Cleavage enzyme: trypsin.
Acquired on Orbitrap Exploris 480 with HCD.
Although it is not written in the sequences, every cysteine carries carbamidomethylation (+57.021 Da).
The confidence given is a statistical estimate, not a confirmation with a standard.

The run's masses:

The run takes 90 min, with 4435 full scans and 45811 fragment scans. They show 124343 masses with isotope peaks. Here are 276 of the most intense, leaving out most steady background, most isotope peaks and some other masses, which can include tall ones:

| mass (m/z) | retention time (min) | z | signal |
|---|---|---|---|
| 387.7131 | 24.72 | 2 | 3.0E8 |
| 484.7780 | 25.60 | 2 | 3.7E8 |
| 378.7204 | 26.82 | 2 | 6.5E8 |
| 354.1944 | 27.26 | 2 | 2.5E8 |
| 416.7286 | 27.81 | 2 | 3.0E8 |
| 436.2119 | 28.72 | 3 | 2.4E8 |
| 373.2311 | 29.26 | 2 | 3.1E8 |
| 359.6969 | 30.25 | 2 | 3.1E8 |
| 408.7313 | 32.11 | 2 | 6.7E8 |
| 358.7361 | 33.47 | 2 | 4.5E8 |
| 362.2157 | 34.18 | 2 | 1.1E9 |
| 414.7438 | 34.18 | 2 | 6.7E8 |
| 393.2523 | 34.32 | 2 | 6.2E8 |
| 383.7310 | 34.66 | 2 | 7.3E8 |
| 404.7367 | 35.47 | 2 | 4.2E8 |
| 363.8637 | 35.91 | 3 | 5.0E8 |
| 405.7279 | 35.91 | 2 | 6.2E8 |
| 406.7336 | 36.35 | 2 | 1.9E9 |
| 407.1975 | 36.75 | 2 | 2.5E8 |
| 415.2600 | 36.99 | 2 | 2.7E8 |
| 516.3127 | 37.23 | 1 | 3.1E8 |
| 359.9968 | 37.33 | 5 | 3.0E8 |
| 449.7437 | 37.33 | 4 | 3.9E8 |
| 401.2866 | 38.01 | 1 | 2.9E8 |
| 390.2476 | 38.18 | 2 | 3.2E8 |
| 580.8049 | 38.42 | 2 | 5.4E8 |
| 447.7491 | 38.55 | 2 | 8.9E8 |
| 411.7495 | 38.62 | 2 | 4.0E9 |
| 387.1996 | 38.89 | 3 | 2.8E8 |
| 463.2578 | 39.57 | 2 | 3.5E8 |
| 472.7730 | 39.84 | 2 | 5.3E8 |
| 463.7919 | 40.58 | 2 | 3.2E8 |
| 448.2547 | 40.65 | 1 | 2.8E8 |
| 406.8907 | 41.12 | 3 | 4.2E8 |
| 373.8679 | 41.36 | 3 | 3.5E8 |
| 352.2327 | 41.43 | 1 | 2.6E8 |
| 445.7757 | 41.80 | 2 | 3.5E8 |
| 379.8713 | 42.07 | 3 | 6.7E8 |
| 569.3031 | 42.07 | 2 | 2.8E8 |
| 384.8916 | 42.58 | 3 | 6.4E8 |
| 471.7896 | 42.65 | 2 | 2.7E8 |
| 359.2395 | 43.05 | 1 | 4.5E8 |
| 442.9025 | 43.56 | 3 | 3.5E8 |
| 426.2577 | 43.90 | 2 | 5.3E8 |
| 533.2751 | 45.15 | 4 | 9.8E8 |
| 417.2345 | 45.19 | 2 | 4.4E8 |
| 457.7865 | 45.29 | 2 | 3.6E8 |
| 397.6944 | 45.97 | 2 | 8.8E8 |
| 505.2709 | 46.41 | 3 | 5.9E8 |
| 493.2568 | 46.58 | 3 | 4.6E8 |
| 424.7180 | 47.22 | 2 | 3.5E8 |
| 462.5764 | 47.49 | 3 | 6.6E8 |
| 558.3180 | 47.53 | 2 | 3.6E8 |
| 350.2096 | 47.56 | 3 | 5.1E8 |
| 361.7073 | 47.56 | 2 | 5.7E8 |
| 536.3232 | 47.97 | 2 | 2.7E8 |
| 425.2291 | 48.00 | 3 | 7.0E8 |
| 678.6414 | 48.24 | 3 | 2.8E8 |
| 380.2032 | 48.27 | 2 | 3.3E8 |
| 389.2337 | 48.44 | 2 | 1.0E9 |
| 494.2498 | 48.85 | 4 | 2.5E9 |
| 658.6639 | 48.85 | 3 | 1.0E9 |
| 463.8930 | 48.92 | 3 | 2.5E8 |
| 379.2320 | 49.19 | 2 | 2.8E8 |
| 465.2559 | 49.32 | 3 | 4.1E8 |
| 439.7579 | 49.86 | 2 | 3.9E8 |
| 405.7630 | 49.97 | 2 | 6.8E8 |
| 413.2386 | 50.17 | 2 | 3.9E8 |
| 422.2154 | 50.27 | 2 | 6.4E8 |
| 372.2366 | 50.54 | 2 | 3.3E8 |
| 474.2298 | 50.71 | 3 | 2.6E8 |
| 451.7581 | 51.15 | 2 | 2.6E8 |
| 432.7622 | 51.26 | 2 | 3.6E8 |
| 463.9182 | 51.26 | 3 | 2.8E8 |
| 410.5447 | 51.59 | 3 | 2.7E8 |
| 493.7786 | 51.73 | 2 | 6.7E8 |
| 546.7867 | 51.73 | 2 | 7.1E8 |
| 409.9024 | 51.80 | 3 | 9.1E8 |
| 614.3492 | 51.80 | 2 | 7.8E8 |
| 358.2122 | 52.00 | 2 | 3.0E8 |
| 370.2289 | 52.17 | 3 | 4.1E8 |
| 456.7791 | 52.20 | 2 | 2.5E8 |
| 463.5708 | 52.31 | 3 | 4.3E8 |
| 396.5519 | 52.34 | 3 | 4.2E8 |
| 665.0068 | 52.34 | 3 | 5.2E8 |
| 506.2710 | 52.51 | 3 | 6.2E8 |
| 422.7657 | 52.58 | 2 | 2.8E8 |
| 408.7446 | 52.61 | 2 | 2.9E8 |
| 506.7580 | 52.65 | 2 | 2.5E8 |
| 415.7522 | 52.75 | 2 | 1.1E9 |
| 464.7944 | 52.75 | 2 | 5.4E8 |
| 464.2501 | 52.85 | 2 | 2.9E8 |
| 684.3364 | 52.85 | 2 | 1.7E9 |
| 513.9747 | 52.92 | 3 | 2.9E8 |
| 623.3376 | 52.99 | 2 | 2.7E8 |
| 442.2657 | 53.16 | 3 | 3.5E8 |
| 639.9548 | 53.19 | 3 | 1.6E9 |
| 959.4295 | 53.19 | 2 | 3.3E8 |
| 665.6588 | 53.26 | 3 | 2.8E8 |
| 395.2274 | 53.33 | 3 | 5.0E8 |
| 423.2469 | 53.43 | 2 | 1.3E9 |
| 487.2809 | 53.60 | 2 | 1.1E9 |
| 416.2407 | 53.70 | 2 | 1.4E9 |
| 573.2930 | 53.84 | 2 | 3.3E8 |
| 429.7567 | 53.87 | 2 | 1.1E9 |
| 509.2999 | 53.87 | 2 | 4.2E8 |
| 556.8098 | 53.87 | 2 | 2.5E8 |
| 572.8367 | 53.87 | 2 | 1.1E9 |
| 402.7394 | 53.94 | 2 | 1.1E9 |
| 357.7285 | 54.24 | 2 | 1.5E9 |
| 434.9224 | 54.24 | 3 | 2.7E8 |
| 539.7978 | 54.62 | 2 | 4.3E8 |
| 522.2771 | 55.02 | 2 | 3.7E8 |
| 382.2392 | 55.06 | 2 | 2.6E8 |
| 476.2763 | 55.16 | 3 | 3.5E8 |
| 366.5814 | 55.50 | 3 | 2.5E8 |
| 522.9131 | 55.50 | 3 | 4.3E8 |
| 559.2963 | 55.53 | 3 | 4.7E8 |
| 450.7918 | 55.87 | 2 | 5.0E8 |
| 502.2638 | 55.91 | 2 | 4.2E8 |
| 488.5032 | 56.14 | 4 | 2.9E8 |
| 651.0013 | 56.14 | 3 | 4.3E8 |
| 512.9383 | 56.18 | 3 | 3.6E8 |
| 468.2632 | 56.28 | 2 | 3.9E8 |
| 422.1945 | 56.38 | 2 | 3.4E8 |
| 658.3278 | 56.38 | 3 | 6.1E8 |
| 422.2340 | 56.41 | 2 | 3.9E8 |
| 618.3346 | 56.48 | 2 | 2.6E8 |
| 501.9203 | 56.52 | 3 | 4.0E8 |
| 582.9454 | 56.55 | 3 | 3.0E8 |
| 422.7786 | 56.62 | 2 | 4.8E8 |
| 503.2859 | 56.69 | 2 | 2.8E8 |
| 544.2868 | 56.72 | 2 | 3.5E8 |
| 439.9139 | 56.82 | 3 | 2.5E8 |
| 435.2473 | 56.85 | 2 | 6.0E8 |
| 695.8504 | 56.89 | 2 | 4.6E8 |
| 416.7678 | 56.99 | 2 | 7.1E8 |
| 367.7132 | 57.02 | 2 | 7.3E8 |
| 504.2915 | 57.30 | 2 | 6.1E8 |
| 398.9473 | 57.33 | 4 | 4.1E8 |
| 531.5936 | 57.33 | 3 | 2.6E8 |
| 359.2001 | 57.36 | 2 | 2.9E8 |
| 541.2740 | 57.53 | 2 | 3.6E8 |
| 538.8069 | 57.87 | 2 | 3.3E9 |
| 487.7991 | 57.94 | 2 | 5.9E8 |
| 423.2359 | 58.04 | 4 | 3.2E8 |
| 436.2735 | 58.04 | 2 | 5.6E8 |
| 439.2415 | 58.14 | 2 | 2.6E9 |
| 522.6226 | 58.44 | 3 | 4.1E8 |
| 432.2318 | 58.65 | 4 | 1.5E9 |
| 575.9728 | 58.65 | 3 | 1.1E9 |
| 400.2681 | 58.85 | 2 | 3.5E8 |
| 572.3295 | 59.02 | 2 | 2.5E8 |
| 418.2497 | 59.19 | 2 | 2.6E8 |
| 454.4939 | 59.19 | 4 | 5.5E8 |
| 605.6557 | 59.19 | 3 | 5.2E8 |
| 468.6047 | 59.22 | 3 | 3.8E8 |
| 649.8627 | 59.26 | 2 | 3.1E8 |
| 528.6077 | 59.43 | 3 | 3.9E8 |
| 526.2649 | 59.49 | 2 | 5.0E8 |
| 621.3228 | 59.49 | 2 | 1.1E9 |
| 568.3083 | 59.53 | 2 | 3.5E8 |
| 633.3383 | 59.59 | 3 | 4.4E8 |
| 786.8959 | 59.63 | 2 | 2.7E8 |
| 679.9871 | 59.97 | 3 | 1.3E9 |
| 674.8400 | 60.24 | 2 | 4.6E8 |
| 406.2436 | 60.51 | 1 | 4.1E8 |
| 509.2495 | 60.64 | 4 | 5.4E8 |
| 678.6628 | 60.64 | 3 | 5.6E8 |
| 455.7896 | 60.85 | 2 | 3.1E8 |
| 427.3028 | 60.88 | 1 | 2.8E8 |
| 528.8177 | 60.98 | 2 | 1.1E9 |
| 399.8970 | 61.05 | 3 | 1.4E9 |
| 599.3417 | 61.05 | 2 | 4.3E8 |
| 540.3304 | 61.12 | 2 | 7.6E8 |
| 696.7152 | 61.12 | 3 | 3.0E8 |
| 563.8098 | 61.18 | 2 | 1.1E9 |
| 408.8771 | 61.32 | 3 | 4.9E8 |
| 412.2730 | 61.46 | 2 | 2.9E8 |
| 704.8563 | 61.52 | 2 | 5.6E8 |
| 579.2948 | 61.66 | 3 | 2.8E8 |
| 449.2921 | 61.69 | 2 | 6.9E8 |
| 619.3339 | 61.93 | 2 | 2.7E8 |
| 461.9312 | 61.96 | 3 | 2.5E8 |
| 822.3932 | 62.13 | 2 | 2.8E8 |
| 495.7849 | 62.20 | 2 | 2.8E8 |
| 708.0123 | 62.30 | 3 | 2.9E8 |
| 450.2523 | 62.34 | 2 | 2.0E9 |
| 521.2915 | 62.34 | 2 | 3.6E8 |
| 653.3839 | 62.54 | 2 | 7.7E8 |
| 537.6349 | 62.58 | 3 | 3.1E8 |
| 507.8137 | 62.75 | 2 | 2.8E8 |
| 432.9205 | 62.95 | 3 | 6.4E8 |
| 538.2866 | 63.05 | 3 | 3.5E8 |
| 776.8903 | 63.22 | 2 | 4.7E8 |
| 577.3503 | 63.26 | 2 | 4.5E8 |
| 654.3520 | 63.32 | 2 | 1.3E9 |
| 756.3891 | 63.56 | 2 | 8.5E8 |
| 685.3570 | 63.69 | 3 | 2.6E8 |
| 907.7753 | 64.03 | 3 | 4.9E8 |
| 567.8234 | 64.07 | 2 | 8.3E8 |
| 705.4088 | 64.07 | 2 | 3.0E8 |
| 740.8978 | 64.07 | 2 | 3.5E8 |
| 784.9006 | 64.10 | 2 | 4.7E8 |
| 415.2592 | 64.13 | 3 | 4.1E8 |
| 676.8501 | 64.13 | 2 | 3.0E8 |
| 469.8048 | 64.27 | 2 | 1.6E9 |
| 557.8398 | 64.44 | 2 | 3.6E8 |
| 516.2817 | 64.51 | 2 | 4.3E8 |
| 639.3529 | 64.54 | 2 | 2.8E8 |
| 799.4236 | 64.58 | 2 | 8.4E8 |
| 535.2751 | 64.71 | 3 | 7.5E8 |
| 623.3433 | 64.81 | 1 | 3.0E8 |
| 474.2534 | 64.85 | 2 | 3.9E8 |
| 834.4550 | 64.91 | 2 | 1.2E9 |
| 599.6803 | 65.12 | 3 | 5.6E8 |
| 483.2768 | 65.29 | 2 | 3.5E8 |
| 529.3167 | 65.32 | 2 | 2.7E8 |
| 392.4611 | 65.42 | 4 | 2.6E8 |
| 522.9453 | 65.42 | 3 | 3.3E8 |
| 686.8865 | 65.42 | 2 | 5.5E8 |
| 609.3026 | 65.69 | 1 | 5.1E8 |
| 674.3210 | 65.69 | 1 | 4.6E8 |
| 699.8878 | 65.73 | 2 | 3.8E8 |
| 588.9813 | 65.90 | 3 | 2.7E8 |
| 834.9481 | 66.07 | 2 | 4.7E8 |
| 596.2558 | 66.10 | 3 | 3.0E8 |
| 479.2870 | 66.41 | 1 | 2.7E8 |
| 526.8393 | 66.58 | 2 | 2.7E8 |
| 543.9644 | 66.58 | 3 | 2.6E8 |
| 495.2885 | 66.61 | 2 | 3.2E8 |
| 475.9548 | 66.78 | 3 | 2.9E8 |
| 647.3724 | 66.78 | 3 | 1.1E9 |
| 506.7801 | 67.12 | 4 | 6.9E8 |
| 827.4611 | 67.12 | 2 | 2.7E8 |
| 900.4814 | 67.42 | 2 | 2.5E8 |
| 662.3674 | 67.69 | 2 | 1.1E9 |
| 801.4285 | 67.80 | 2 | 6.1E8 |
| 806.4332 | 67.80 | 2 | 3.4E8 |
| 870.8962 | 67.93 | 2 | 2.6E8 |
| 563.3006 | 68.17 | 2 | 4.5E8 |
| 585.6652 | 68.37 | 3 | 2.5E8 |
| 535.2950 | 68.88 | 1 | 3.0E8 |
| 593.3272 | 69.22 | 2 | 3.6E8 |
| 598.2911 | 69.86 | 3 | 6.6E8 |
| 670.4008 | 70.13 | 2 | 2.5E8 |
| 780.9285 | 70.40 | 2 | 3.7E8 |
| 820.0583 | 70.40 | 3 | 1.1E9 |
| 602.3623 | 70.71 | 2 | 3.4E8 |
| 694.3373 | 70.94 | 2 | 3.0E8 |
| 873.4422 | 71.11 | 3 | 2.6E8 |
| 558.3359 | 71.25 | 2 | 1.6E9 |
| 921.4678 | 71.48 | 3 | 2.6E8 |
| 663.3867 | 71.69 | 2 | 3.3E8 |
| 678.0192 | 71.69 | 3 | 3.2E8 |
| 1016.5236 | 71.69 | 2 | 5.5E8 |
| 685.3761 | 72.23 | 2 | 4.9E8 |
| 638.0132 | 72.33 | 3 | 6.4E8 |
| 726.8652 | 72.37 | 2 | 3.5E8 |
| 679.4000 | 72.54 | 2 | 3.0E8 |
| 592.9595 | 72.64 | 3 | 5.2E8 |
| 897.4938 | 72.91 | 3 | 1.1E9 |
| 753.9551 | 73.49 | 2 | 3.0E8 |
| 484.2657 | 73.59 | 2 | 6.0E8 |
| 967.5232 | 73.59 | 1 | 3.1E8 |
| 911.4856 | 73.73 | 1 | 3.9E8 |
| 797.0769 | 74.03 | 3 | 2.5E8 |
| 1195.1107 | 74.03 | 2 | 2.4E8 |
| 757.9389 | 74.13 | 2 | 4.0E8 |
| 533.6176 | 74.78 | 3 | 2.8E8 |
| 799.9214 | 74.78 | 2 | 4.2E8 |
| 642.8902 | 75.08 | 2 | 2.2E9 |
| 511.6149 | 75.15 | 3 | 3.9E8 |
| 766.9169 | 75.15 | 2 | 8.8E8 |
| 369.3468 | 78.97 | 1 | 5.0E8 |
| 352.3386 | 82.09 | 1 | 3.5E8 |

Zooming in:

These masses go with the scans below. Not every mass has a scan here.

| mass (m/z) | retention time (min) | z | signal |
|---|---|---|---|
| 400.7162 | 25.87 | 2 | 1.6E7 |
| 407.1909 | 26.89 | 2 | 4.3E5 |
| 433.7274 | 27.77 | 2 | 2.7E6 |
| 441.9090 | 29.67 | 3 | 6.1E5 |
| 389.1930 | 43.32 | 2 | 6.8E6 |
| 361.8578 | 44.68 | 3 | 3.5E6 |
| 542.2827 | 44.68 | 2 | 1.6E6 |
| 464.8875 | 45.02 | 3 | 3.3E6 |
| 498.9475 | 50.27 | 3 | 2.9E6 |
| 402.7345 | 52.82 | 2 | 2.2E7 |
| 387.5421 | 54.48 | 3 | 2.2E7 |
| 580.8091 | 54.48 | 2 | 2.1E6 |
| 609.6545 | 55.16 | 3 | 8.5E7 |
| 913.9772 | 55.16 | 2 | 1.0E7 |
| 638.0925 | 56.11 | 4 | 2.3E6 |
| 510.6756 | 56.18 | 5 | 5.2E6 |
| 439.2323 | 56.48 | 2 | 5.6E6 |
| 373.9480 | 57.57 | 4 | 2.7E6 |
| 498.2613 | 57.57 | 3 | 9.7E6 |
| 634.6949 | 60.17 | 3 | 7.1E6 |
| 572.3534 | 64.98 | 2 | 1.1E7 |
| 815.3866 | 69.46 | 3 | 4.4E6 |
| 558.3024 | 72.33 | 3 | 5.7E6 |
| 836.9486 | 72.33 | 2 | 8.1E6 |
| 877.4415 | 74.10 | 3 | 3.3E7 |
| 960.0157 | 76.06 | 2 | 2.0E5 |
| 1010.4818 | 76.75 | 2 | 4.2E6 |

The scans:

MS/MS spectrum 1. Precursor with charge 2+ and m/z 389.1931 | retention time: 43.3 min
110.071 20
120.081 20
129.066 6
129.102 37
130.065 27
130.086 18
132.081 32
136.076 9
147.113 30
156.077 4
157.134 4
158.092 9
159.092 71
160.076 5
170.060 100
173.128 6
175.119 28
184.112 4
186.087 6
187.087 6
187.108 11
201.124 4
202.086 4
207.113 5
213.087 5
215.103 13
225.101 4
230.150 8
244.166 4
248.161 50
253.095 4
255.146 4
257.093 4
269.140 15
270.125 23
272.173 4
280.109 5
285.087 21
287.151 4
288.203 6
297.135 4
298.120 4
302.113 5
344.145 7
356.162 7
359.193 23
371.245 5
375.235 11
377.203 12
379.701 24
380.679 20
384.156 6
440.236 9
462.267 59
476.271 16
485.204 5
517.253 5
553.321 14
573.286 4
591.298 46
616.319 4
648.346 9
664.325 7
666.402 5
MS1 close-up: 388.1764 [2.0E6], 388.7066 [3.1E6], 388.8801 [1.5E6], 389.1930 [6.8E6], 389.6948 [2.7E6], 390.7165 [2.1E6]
Interpreted peaks: none
Best candidate: no confident match

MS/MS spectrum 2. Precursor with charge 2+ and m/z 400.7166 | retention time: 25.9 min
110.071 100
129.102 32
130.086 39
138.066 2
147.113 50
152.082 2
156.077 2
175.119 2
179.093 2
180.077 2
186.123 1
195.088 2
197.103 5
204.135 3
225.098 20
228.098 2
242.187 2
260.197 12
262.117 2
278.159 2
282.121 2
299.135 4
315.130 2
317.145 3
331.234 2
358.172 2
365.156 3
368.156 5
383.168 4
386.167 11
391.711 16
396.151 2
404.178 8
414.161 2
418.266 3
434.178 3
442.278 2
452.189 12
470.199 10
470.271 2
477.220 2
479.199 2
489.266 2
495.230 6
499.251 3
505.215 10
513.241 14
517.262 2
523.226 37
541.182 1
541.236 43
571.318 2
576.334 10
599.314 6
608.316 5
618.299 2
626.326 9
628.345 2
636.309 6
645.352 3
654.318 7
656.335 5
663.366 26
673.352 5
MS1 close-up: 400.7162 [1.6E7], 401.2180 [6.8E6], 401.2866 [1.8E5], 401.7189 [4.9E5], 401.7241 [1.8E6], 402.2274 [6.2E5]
Interpreted peaks: 147.113 [y1 +K], 260.197 [y2 +I], 331.234 [y3 +A], 418.266 [y4 +S], 576.334 [y6 +GT], 663.366 [y7 +S], 225.098 [b2 +HS], 282.121 [b3 +G], 383.168 [b4 +T], 470.199 [b5 +S], 541.236 [b6 +A], 654.318 [b7 +I], 129.102 [y1-H2O], 130.086 [y1-NH3], 242.187 [y2-H2O], 645.352 [y7-H2O], 365.156 [b4-H2O], 452.189 [b5-H2O], 523.226 [b6-H2O], 262.117 [b6-H2O++], 636.309 [b7-H2O], 197.103 [a2], 513.241 [a6], 626.326 [a7], 391.711 [prec-H2O++], 317.145 [internal GTSA], 110.071 [immonium H]
Best candidate: HSGTSAIK, probability 99%

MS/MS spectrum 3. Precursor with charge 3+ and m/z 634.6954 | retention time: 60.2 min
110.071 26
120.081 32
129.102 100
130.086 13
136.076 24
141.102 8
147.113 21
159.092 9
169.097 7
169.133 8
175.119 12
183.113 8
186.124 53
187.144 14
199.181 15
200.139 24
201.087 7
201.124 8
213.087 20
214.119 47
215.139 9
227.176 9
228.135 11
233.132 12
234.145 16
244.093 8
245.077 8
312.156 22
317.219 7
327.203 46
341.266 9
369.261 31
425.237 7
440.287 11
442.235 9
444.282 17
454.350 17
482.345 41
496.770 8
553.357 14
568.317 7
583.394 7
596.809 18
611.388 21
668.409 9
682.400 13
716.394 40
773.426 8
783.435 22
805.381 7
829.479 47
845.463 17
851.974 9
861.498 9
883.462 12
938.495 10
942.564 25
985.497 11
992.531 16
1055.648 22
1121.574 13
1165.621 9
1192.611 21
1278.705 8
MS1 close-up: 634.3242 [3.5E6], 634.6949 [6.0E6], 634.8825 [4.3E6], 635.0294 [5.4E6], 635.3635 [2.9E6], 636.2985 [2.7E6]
Interpreted peaks: 147.113 [y1 +K], 234.145 [y2 +S], 444.282 [y4 +PI], 938.495 [y8], 1165.621 [y10 +NI], 1278.705 [y11 +L], 851.974 [y15++], 568.317 [y15+++], 200.139 [b2 +KA], 129.102 [y1-H2O], 130.086 [y1-NH3], 183.113 [b2-NH3], 110.071 [immonium H]
Best candidate: KAPDVILNIDHIEPISK, probability 90%
Further peaks fit a co-eluting peptide: NVLIIGGEGVVAK, charge 2, m/z 634.88; its peaks: 214.119 [b2], 317.219 [y3], 327.203 [b3], 440.287 [b4], 716.394 [y8], 829.479 [y9], 942.564 [y10], 1055.648 [y11]

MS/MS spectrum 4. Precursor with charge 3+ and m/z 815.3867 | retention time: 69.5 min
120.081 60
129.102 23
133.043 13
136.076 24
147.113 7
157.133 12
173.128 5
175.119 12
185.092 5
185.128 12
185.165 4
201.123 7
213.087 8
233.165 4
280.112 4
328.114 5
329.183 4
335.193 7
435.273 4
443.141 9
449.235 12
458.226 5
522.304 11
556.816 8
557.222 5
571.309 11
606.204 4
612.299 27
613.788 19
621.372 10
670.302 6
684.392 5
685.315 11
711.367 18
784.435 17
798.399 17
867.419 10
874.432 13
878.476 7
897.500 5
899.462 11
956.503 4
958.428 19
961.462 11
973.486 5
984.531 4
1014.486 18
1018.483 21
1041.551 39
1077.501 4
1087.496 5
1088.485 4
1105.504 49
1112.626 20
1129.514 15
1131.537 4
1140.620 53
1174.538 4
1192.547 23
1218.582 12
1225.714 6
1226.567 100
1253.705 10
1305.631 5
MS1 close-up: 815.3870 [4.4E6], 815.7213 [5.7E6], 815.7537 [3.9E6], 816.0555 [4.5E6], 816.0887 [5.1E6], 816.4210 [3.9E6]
Interpreted peaks: 175.119 [y1 +R], 435.273 [y3 +FI], 522.304 [y4 +S], 621.372 [y5 +V], 784.435 [y6 +Y], 899.462 [y7 +D], 1014.486 [y8 +D], 1129.514 [y9 +D], 1226.567 [y10 +P], 613.788 [y10++], 685.315 [b6], 798.399 [b7 +I], 958.428 [b8 +C], 1105.504 [b9 +F], 1218.582 [b10 +I], 1087.496 [b9-H2O], 1077.501 [a9], 185.092 [internal PD-CO], 213.087 [internal PD], 328.114 [internal PDD], 443.141 [internal PDDD], 458.226 [internal SQEI], 557.222 [internal PDSQE], 606.204 [internal PDDDY], 670.302 [internal PDSQEI], 120.081 [immonium F], 133.043 [immonium C(cam)], 136.076 [immonium Y]
Best candidate: KPDSQEICFIPDDDYVSFIR, probability 99%
Further peaks fit a co-eluting peptide: LAFFRVYSGVLSSGSYVYNSTK, charge 3, m/z 815.75; its peaks: 147.113 [y1], 185.128 [b2], 335.193 [y3], 449.235 [y4], 612.299 [y5], 711.367 [y6], 874.432 [y7], 897.500 [b7], 961.462 [y8], 984.531 [b8], 1018.483 [y9], 1041.551 [b9], 1140.620 [b10], 1192.547 [y11], 1253.705 [b11], 1305.631 [y12]

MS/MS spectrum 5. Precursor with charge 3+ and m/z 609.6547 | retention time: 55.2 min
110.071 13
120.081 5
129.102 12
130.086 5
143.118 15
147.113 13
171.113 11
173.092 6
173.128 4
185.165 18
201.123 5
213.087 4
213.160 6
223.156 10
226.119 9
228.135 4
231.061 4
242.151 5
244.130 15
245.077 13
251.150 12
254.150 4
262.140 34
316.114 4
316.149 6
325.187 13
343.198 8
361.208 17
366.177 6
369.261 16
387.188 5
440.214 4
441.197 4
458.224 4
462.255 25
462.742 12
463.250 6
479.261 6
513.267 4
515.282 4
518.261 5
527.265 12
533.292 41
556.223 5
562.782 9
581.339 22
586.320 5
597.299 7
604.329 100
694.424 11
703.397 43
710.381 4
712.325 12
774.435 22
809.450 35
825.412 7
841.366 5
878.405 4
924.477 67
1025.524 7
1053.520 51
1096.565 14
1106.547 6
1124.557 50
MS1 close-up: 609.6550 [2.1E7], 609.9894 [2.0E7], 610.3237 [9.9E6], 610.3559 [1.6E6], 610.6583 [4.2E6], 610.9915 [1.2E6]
Interpreted peaks: 147.113 [y1 +K], 262.140 [y2 +D], 361.208 [y3 +V], 462.255 [y4 +T], 533.292 [y5 +A], 604.329 [y6 +A], 703.397 [y7 +V], 774.435 [y8 +A], 213.160 [b2 +VI], 369.261 [b3 +R], 581.339 [b5 +PD], 694.424 [b6 +L], 809.450 [b7 +D], 924.477 [b8 +D], 462.742 [b8++], 1053.520 [b9 +E], 527.265 [b9++], 1124.557 [b10 +A], 562.782 [b10++], 129.102 [y1-H2O], 130.086 [y1-NH3], 244.130 [y2-H2O], 343.198 [y3-H2O], 515.282 [y5-H2O], 586.320 [y6-H2O], 518.261 [b9-H2O++], 1106.547 [b10-H2O], 185.165 [a2], 1025.524 [a9], 1096.565 [a10], 143.118 [internal AV-CO], 171.113 [internal AV], 173.092 [internal AT], 173.128 [internal TV-CO], 201.123 [internal TV], 213.087 [internal PD], 231.061 [internal DD], 242.151 [internal AVA], 245.077 [internal DE], 316.114 [internal DEA], 316.149 [internal TVD], 387.188 [internal ATVD], 441.197 [internal PDLD], 556.223 [internal PDLDD]
Best candidate: VIRPDLDDEAVAATVDK, probability 99%

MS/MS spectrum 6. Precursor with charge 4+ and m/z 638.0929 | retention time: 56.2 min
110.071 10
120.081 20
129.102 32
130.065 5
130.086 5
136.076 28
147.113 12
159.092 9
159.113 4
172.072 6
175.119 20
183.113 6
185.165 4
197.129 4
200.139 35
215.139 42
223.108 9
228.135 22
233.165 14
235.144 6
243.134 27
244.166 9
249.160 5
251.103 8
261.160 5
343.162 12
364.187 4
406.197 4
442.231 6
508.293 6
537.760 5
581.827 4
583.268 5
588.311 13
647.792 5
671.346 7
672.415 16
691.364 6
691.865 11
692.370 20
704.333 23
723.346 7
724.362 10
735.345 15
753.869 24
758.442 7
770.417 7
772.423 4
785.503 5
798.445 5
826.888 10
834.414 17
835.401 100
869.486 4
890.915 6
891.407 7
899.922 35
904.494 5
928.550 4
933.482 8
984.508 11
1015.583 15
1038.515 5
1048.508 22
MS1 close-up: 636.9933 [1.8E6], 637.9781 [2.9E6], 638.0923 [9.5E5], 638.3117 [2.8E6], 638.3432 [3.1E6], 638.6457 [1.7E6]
Interpreted peaks: 175.119 [y1 +R], 672.415 [y6], 785.503 [y7 +L], 406.197 [b7++], 1038.515 [b9 +NL], 200.139 [y3-NH3++], 724.362 [b13-NH3++], 159.092 [immonium W]
Best candidate: GANWREPNLKPSNWNLGAQLKR, probability 90%

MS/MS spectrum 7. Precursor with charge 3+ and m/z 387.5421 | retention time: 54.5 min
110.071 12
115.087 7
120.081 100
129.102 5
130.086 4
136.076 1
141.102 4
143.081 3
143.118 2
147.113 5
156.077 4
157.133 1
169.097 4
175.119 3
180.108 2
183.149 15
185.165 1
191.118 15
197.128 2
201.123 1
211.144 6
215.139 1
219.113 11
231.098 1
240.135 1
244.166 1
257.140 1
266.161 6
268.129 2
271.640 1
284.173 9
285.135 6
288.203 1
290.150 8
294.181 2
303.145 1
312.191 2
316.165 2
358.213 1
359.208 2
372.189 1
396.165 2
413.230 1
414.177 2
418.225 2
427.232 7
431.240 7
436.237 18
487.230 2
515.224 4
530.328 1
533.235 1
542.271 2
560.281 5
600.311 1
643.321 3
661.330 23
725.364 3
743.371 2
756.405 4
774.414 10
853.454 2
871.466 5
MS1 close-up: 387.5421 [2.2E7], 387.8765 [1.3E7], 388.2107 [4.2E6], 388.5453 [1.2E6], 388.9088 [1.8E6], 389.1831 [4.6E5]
Interpreted peaks: 147.113 [y1 +K], 284.173 [y2 +H], 431.240 [y3 +F], 560.281 [y4 +E], 661.330 [y5 +T], 774.414 [y6 +L], 871.466 [y7 +P], 436.237 [y7++], 219.113 [b2 +FA], 290.150 [b3 +A], 129.102 [y1-H2O], 130.086 [y1-NH3], 266.161 [y2-H2O], 413.230 [y3-H2O], 542.271 [y4-H2O], 271.640 [y4-H2O++], 643.321 [y5-H2O], 756.405 [y6-H2O], 853.454 [y7-H2O], 427.232 [y7-H2O++], 191.118 [a2], 115.087 [internal AA-CO], 141.102 [internal AP-CO], 143.081 [internal AA], 169.097 [internal AP], 183.149 [internal PL-CO], 197.128 [internal LT-H2O], 211.144 [internal PL], 215.139 [internal LT], 231.098 [internal TE], 240.135 [internal AAP], 257.140 [internal FH-CO], 285.135 [internal FH], 294.181 [internal PLT-H2O], 312.191 [internal PLT], 396.165 [internal EFH-H2O], 414.177 [internal EFH], 515.224 [internal TEFH], 725.364 [internal PLTEFH], 110.071 [immonium H], 120.081 [immonium F]
Best candidate: FAAPLTEFHK, probability 99%

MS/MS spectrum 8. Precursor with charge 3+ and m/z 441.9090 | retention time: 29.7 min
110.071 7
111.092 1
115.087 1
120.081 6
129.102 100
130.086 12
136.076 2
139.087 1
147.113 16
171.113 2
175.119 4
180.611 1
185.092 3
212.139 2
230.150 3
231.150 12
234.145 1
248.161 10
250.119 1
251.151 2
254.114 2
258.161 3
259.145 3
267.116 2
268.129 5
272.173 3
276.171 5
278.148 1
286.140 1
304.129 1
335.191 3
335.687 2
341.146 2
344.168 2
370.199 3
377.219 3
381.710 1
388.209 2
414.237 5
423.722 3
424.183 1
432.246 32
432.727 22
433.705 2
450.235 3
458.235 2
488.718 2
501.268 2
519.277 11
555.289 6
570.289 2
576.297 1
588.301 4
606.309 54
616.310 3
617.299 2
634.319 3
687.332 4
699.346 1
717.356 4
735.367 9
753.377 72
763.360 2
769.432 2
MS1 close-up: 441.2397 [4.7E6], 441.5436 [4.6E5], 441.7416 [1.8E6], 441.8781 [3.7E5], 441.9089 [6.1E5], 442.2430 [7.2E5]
Interpreted peaks: 175.119 [y1 +R], 272.173 [y2 +P], 458.235 [y4 +GE], 555.289 [y5 +P], 278.148 [y5++], 769.432 [b6]
Best candidate: RKIEQNPGEPR, probability 60%

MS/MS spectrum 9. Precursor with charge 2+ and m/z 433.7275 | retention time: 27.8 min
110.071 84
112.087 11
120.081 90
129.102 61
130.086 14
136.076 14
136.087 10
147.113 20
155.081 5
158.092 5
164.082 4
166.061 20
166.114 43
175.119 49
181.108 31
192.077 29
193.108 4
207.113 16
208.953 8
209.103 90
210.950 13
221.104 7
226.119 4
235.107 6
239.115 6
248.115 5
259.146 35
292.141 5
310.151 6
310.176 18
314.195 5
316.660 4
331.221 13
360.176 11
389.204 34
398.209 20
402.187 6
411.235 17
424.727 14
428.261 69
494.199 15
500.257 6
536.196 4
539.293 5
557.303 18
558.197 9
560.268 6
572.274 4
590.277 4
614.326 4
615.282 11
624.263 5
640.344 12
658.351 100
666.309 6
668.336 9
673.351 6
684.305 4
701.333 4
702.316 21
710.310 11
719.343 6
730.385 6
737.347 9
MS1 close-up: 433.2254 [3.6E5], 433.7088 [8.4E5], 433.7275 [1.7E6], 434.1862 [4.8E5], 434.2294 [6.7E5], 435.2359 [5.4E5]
Interpreted peaks: 175.119 [y1 +R], 428.261 [y4 +PGV], 557.303 [y5 +E], 658.351 [y6 +T], 398.209 [y7++ +H], 209.103 [b2 +AH], 310.151 [b3 +T], 158.092 [y1-NH3], 411.235 [y4-NH3], 539.293 [y5-H2O], 640.344 [y6-H2O], 389.204 [y7-H2O++], 292.141 [b3-H2O], 181.108 [a2], 155.081 [internal PG], 221.104 [internal HT-H2O], 239.115 [internal HT], 110.071 [immonium H], 112.087 [immonium R-NH3]
Best candidate: AHTEPGVR, probability 99%

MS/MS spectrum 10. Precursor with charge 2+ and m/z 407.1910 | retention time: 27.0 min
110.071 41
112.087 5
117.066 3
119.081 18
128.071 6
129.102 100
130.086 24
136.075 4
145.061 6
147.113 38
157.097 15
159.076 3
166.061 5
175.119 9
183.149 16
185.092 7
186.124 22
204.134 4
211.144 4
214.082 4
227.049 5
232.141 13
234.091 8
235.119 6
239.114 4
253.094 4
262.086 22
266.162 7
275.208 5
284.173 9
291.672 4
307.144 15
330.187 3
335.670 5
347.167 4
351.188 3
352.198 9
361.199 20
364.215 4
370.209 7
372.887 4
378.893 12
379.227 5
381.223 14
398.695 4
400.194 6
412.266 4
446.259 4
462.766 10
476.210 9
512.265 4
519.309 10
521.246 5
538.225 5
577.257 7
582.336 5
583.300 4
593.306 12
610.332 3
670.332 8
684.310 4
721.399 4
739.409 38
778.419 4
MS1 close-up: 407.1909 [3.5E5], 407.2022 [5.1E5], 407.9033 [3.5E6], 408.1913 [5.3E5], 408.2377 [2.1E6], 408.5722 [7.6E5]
Interpreted peaks: 147.113 [y1 +K], 446.259 [y4 +LGE], 253.094 [b2 +HD], 538.225 [b5 +DLG], 129.102 [y1-H2O], 130.086 [y1-NH3], 110.071 [immonium H]
Best candidate: HDDLGEK, probability 50%

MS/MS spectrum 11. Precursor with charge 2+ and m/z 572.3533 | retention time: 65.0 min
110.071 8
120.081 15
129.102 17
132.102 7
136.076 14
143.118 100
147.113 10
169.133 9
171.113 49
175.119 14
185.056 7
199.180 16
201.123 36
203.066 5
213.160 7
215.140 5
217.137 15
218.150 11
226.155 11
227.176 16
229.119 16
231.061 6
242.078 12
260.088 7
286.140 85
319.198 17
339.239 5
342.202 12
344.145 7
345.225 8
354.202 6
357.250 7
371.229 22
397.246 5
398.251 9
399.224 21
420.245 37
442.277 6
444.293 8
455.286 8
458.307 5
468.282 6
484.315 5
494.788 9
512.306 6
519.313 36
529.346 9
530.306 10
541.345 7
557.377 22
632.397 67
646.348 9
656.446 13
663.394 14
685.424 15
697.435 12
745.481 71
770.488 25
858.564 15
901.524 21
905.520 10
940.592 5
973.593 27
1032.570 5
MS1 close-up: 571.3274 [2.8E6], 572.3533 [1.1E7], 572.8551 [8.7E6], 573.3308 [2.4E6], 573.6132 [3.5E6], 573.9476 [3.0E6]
Interpreted peaks: 147.113 [y1 +K], 218.150 [y2 +A], 319.198 [y3 +T], 420.245 [y4 +T], 519.313 [y5 +V], 632.397 [y6 +I], 745.481 [y7 +I], 858.564 [y8 +I], 973.593 [y9 +D], 171.113 [b2 +GL], 286.140 [b3 +D], 399.224 [b4 +I], 512.306 [b5 +I], 129.102 [y1-H2O], 201.123 [y2-NH3], 143.118 [a2], 371.229 [a4], 484.315 [a5], 199.180 [internal II-CO], 213.160 [internal IV], 227.176 [internal II], 229.119 [internal LD], 342.202 [internal LDI], 455.286 [internal LDII]
Best candidate: GLDIIIVTTAK, probability 99%

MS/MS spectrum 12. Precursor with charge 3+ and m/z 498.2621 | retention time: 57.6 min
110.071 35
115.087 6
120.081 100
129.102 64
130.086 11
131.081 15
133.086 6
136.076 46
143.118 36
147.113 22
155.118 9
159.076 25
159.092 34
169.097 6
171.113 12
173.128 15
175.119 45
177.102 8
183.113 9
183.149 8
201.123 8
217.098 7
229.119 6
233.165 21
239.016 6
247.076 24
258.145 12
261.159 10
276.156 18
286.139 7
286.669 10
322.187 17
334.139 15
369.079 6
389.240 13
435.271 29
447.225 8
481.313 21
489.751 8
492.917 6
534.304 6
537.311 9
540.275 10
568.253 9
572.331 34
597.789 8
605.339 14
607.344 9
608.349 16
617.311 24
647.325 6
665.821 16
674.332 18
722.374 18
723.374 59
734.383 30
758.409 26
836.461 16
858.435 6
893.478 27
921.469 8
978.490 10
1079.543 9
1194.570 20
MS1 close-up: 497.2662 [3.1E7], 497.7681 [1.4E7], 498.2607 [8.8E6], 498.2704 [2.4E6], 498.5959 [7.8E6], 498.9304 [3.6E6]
Interpreted peaks: 175.119 [y1 +R], 322.187 [y2 +F], 435.271 [y3 +L], 572.331 [y4 +H], 286.669 [y4++], 758.409 [y5 +W], 921.469 [y6 +Y], 978.490 [y7 +G], 489.751 [y7++], 1079.543 [y8 +T], 540.275 [y8++], 1194.570 [y9 +D], 597.789 [y9++], 647.325 [y10++ +V], 258.145 [b5++], 674.332 [y11-NH3++], 183.113 [b2-NH3], 131.081 [internal TG-CO], 143.118 [internal AV-CO], 159.076 [internal TG], 171.113 [internal AV], 233.165 [internal LF-CO], 261.159 [internal LF], 286.139 [internal AVD], 110.071 [immonium H], 120.081 [immonium F], 136.076 [immonium Y], 159.092 [immonium W]
Best candidate: KAVDTGYWHLFR, probability 99%

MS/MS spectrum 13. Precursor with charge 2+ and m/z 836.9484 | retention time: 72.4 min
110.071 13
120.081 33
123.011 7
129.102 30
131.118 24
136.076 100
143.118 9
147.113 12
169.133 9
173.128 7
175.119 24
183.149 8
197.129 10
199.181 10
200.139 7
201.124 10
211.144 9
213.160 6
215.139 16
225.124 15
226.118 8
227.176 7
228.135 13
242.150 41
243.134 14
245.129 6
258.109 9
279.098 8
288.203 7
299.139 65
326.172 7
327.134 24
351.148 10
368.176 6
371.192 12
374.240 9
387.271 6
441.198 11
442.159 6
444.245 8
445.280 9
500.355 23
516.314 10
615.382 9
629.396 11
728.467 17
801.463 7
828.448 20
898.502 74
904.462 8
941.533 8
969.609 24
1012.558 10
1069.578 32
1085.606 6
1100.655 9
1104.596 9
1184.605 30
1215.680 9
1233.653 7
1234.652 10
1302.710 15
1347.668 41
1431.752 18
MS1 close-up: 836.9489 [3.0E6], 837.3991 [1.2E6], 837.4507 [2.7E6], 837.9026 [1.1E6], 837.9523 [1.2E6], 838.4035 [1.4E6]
Interpreted peaks: 147.113 [y1 +K], 374.240 [y4 +AGV], 445.280 [y5 +A], 516.314 [y6 +A], 629.396 [y7 +L], 728.467 [y8 +V], 969.609 [y11 +AGI], 1100.655 [y12 +M], 1215.680 [y13 +D], 1302.710 [y14 +S], 1431.752 [y15 +E], 242.150 [b2 +LQ], 371.192 [b3 +E], 129.102 [y1-H2O], 225.124 [b2-NH3], 441.198 [b4-NH3], 228.135 [internal AGV]
Best candidate: LQESDMAGIVLAAAGVK, probability 99%

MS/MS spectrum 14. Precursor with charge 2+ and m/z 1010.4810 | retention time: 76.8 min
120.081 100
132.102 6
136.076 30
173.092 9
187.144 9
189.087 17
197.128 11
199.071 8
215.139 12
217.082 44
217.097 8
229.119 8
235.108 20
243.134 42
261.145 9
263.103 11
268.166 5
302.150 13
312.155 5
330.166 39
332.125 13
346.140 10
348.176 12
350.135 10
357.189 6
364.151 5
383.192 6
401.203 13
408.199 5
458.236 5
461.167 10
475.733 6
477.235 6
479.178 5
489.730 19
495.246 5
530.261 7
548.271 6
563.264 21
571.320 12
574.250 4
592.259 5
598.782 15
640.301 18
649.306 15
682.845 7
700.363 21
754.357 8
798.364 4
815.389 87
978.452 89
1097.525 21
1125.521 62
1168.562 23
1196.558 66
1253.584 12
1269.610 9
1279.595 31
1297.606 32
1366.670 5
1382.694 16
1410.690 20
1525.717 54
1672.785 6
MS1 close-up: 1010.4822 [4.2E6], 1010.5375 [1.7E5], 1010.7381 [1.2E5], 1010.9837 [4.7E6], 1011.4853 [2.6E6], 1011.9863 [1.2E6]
Interpreted peaks: 132.102 [y1 +L], 261.145 [y2 +E], 348.176 [y3 +S], 495.246 [y4 +F], 357.189 [b3 +RAE], 458.236 [b4 +T], 571.320 [b5 +L], 700.363 [b6 +E], 815.389 [b7 +D], 978.452 [b8 +Y], 489.730 [b8++], 1125.521 [b9 +F], 563.264 [b9++], 1196.558 [b10 +A], 598.782 [b10++], 1297.606 [b11 +T], 649.306 [b11++], 1410.690 [b12 +L], 1525.717 [b13 +D], 1672.785 [b14 +F], 243.134 [y2-H2O], 330.166 [y3-H2O], 477.235 [y4-H2O], 592.259 [y5-H2O], 798.364 [b7-NH3], 1279.595 [b11-H2O], 640.301 [b11-H2O++], 754.357 [b13-H2O++], 1097.525 [a9], 1168.562 [a10], 1269.610 [a11], 1382.694 [a12], 173.092 [internal AT], 187.144 [internal TL-CO], 189.087 [internal SE-CO], 197.128 [internal TL-H2O], 199.071 [internal SE-H2O], 215.139 [internal TL], 217.082 [internal SE], 217.097 [internal FS-H2O], 229.119 [internal LD], 235.108 [internal FS], 263.103 [internal DF], 332.125 [internal DFS-H2O], 346.140 [internal FSE-H2O], 350.135 [internal DFS], 364.151 [internal FSE], 401.203 [internal ATLD], 479.178 [internal DFSE], 120.081 [immonium F], 136.076 [immonium Y]
Best candidate: RAETLEDYFATLDFSEL, probability 99%

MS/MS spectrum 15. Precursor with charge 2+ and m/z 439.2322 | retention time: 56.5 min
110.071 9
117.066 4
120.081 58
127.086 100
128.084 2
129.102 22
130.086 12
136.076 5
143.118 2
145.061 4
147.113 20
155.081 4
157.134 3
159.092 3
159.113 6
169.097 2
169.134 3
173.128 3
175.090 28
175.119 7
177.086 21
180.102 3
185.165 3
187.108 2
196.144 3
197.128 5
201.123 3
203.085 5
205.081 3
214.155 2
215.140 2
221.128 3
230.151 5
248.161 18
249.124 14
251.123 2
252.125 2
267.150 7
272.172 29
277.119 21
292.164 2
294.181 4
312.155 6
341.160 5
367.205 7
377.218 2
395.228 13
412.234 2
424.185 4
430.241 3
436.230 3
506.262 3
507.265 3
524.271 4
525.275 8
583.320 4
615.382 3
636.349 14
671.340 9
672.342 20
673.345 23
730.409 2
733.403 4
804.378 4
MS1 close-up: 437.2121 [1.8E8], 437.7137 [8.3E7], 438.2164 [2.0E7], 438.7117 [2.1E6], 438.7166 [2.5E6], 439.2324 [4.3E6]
Interpreted peaks: 147.113 [y1 +K], 294.181 [y2 +F], 636.349 [y5 +GWV], 733.403 [y6 +P], 367.205 [y6++], 145.061 [b2 +GS], 129.102 [y1-H2O], 130.086 [y1-NH3], 117.066 [a2], 341.160 [internal PGW], 120.081 [immonium F], 159.092 [immonium W]
Best candidate: GSPGWVFK, probability 35%

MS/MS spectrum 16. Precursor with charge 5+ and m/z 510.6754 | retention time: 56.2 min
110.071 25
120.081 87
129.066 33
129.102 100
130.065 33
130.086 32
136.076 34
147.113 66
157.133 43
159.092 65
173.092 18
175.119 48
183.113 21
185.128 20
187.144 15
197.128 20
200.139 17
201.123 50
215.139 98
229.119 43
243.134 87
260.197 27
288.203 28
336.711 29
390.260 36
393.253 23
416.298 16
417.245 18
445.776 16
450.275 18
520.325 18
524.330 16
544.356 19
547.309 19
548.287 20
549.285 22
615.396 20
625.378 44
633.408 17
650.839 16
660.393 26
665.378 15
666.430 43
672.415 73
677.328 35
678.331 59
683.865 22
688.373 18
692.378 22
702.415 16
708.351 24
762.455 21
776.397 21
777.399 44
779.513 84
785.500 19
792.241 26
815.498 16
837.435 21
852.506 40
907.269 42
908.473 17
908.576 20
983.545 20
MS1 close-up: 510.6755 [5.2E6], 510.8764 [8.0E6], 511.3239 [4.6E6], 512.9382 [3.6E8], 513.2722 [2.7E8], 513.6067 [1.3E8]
The same neutral mass as scan 6, in a different charge state and at about the same time. Recurring here: scan 6's y1, y6 and y7.
Interpreted peaks: 175.119 [y1 +R], 416.298 [y3 +LK], 544.356 [y4 +Q], 615.396 [y5 +A], 672.415 [y6 +G], 336.711 [y6++], 785.500 [y7 +L], 393.253 [y7++], 450.275 [y8++ +N], 692.378 [y12++], 129.066 [b2 +GA], 200.139 [y3-NH3++], 683.865 [y12-NH3++], 159.092 [immonium W]
Best candidate: GANWREPNLKPSNWNLGAQLKR, probability 90%

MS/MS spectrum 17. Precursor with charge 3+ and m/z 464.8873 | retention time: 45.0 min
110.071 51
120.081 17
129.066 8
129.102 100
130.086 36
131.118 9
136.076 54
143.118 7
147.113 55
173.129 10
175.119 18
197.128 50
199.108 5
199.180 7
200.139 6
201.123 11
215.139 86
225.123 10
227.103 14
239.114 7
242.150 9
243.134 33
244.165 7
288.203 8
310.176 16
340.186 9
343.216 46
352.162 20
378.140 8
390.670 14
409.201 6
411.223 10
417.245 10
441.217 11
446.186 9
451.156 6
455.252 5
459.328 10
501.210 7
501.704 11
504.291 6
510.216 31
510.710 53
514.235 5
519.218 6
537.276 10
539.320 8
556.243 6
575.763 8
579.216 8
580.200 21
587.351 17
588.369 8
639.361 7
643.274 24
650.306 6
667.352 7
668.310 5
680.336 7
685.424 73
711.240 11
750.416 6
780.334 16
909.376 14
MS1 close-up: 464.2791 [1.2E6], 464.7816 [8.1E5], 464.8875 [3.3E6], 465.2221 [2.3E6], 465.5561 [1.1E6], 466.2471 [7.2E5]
Interpreted peaks: 147.113 [y1 +K], 310.176 [y2 +Y], 441.217 [y3 +M], 556.243 [y4 +D], 643.274 [y5 +S], 780.334 [y6 +H], 390.670 [y6++], 909.376 [y7 +E], 519.218 [y8++ +Q], 575.763 [y9++ +I], 243.134 [b2 +EL], 129.102 [y1-H2O], 130.086 [y1-NH3], 446.186 [y7-H2O++], 510.216 [y8-H2O++], 510.710 [y8-NH3++], 225.123 [b2-H2O], 215.139 [a2], 242.150 [internal IQ], 110.071 [immonium H], 136.076 [immonium Y]
Best candidate: ELIQEHSDMYK, probability 99%

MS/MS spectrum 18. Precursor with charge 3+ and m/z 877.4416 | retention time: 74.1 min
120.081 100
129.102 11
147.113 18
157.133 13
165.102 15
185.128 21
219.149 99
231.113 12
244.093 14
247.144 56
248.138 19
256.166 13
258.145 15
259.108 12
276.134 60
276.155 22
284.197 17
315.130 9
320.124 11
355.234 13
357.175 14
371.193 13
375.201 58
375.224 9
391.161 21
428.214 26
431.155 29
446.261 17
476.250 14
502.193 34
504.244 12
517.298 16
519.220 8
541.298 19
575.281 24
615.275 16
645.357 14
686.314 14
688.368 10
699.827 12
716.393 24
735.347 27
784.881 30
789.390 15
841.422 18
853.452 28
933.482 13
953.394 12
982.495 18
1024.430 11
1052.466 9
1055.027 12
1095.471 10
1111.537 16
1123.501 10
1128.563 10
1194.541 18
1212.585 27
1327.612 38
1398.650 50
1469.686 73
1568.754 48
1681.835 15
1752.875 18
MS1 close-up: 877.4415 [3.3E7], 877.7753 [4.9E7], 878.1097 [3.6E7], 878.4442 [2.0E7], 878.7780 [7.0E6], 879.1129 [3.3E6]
Interpreted peaks: 147.113 [y1 +K], 276.155 [y2 +E], 375.224 [y3 +V], 446.261 [y4 +A], 517.298 [y5 +A], 645.357 [y6 +Q], 716.393 [y7 +A], 853.452 [y8 +H], 982.495 [y9 +E], 1111.537 [y10 +E], 1212.585 [y11 +T], 1327.612 [y12 +D], 1398.650 [y13 +A], 699.827 [y13++], 1469.686 [y14 +A], 735.347 [y14++], 1568.754 [y15 +V], 784.881 [y15++], 1681.835 [y16 +I], 841.422 [y16++], 1752.875 [y17 +A], 933.482 [y18++ +I], 1055.027 [y21++ +GDA], 247.144 [b2 +VF], 375.201 [b3 +Q], 129.102 [y1-H2O], 258.145 [y2-H2O], 219.149 [a2], 157.133 [internal AI-CO], 185.128 [internal AI], 244.093 [internal GDA], 248.138 [internal FQ-CO], 256.166 [internal AIA], 276.134 [internal FQ], 284.197 [internal AIV], 320.124 [internal FGD], 355.234 [internal AIVA], 357.175 [internal GDAI], 371.193 [internal DAIA], 391.161 [internal FGDA], 120.081 [immonium F]
Best candidate: VFQFGDAIAIVAADTEEHAQAAVEK, probability 99%

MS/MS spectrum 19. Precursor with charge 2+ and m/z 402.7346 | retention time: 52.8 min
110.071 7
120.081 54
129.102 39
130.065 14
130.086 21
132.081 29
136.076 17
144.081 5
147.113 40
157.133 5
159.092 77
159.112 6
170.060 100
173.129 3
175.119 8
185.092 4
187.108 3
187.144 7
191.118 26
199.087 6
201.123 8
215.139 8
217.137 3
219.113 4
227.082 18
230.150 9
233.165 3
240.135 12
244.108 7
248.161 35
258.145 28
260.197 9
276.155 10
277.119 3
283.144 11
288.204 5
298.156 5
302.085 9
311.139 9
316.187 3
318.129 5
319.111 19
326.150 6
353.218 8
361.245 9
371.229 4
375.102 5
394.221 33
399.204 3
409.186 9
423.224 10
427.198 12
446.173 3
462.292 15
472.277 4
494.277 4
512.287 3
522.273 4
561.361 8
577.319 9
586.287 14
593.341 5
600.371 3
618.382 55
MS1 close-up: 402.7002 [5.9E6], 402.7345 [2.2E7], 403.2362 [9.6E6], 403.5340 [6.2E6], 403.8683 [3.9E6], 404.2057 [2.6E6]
Interpreted peaks: 147.113 [y1 +K], 248.161 [y2 +T], 361.245 [y3 +I], 462.292 [y4 +T], 561.361 [y5 +V], 618.382 [y6 +G], 244.108 [b2 +WG], 129.102 [y1-H2O], 130.086 [y1-NH3], 230.150 [y2-H2O], 600.371 [y6-H2O], 394.221 [prec-NH3++], 240.135 [internal GVT-H2O], 258.145 [internal GVT], 316.187 [internal TIT], 371.229 [internal GVTI], 159.092 [immonium W]
Best candidate: WGVTITK, probability 98%

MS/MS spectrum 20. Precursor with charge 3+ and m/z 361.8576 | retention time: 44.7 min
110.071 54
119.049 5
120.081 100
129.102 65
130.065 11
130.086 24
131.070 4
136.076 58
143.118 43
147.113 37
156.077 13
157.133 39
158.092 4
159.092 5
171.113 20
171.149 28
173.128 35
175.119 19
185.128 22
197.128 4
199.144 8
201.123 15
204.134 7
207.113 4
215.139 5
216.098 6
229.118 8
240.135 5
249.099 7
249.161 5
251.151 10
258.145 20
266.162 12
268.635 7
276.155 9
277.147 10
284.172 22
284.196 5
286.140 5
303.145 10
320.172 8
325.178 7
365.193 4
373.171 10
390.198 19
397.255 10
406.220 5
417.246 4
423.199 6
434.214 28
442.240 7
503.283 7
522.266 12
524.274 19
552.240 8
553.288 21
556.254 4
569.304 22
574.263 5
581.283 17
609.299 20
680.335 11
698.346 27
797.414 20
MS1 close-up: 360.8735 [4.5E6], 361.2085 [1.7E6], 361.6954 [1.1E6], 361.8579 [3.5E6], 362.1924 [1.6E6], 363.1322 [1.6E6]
Interpreted peaks: 147.113 [y1 +K], 276.155 [y2 +E], 390.198 [y3 +N], 503.283 [y4 +L], 320.172 [b2 +YR], 434.214 [b3 +N], 581.283 [b4 +F], 129.102 [y1-H2O], 130.086 [y1-NH3], 258.145 [y2-H2O], 373.171 [y3-NH3], 303.145 [b2-NH3], 406.220 [a3], 553.288 [a4], 120.081 [immonium F], 136.076 [immonium Y]
Best candidate: YRNFLNEK, probability 98%

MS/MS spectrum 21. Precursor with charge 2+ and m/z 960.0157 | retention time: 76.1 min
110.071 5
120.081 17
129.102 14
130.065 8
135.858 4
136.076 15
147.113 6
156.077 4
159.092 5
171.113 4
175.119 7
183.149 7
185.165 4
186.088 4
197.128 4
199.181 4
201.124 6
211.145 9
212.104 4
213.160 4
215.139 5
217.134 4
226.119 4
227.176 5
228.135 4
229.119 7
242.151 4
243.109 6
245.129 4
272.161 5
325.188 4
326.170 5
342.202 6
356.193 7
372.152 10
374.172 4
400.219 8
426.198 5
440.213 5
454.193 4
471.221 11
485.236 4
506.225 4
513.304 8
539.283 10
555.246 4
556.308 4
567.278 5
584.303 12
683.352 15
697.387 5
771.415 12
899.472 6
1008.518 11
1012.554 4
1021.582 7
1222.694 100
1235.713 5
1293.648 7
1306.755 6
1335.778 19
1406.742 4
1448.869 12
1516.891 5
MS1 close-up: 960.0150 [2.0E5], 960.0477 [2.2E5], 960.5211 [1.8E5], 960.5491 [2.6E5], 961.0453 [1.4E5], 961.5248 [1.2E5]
Interpreted peaks: 156.077 [y1 +H], 356.193 [y3 +VT], 683.352 [y6 +PMV], 1008.518 [y9 +PLD], 1293.648 [y12 +GDI], 1406.742 [y13 +I], 272.161 [b3 +TGL], 400.219 [b4 +Q], 513.304 [b5 +L], 110.071 [immonium H]
Best candidate: TGLQLIGDIPLDPMVVTH, probability 80%

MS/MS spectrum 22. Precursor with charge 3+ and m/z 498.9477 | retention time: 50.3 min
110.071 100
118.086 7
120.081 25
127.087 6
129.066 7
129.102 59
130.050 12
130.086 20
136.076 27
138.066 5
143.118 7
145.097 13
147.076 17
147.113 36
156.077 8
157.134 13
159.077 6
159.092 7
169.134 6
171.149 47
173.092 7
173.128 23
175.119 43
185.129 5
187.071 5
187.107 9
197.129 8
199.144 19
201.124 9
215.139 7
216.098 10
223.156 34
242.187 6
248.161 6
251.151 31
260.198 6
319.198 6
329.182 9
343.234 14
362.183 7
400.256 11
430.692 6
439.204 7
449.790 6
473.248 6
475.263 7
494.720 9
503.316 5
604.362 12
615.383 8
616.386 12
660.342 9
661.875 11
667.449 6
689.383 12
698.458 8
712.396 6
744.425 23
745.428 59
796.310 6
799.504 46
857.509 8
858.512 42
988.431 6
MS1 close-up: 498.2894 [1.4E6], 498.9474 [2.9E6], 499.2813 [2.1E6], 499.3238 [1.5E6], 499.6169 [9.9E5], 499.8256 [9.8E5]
Interpreted peaks: 147.113 [y1 +K], 260.198 [y2 +L], 604.362 [y11++], 661.875 [y12++ +D], 712.396 [y13++ +T], 173.092 [b2 +AT], 129.102 [y1-H2O], 130.086 [y1-NH3], 242.187 [y2-H2O], 145.097 [a2]
Best candidate: ATDVRPAPAELNLK, probability 85%

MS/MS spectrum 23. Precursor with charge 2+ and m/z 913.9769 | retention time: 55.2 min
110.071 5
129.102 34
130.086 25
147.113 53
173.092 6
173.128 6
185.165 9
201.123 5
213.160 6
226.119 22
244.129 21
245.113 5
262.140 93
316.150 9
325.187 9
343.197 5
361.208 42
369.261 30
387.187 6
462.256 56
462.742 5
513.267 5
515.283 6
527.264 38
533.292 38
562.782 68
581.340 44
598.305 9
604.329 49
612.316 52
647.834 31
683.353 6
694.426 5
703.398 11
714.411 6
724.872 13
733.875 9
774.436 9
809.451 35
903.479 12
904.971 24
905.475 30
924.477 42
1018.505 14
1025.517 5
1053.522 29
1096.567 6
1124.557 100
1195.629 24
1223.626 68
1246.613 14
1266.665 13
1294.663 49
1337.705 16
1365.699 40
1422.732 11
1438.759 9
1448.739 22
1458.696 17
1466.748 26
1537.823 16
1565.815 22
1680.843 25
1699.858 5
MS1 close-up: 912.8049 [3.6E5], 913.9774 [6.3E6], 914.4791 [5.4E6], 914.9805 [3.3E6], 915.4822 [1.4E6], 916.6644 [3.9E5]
Same neutral mass as scan 5, in a different charge state and at about the same time. Shared peaks include that scan's y1, y2, y3, y4, y5, y6, y7 and y8.
Interpreted peaks: 147.113 [y1 +K], 262.140 [y2 +D], 361.208 [y3 +V], 462.256 [y4 +T], 533.292 [y5 +A], 604.329 [y6 +A], 703.398 [y7 +V], 774.436 [y8 +A], 903.479 [y9 +E], 1018.505 [y10 +D], 1246.613 [y12 +LD], 1458.696 [y14 +PD], 213.160 [b2 +VI], 369.261 [b3 +R], 581.340 [b5 +PD], 694.426 [b6 +L], 809.451 [b7 +D], 924.477 [b8 +D], 462.742 [b8++], 1053.522 [b9 +E], 527.264 [b9++], 1124.557 [b10 +A], 562.782 [b10++], 1223.626 [b11 +V], 612.316 [b11++], 1294.663 [b12 +A], 647.834 [b12++], 1365.699 [b13 +A], 683.353 [b13++], 1466.748 [b14 +T], 733.875 [b14++], 1565.815 [b15 +V], 1680.843 [b16 +D], 129.102 [y1-H2O], 130.086 [y1-NH3], 244.129 [y2-H2O], 245.113 [y2-NH3], 343.197 [y3-H2O], 515.283 [y5-H2O], 1448.739 [b14-H2O], 724.872 [b14-H2O++], 185.165 [a2], 1096.567 [a10], 1195.629 [a11], 1266.665 [a12], 1337.705 [a13], 1438.759 [a14], 1537.823 [a15], 904.971 [prec-H2O++], 173.092 [internal AT], 173.128 [internal TV-CO], 201.123 [internal TV], 316.150 [internal TVD], 387.187 [internal ATVD], 905.475 [prec-H2O++ isotope]
Best candidate: VIRPDLDDEAVAATVDK, probability 99%

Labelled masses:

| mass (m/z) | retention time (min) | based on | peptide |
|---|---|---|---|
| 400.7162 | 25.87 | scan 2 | HSGTSAIK |
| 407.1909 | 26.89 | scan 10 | HDDLGEK (uncertain) |
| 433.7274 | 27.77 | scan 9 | AHTEPGVR |
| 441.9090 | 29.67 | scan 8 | RKIEQNPGEPR (uncertain) |
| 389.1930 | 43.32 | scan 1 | unknown |
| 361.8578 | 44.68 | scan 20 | YRNFLNEK |
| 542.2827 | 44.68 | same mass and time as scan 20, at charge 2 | YRNFLNEK |
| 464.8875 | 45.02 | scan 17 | ELIQEHSDMYK |
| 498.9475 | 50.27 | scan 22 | ATDVRPAPAELNLK |
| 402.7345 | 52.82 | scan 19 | WGVTITK |
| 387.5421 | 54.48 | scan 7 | FAAPLTEFHK |
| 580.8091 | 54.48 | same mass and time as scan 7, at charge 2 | FAAPLTEFHK |
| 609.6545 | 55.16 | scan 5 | VIRPDLDDEAVAATVDK |
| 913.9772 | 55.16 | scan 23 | VIRPDLDDEAVAATVDK |
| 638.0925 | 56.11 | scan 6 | GANWREPNLKPSNWNLGAQLKR |
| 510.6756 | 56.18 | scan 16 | GANWREPNLKPSNWNLGAQLKR |
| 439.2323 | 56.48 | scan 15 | GSPGWVFK (only a guess) |
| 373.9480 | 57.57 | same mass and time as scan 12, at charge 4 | KAVDTGYWHLFR |
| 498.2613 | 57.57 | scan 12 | KAVDTGYWHLFR |
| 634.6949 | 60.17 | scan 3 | KAPDVILNIDHIEPISK |
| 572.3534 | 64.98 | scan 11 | GLDIIIVTTAK |
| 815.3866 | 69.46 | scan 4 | KPDSQEICFIPDDDYVSFIR |
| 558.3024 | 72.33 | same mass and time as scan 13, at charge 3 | LQESDMAGIVLAAAGVK |
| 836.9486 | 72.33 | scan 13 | LQESDMAGIVLAAAGVK |
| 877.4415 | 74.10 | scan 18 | VFQFGDAIAIVAADTEEHAQAAVEK |
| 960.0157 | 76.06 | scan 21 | TGLQLIGDIPLDPMVVTH (uncertain) |
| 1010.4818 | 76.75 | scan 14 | RAETLEDYFATLDFSEL |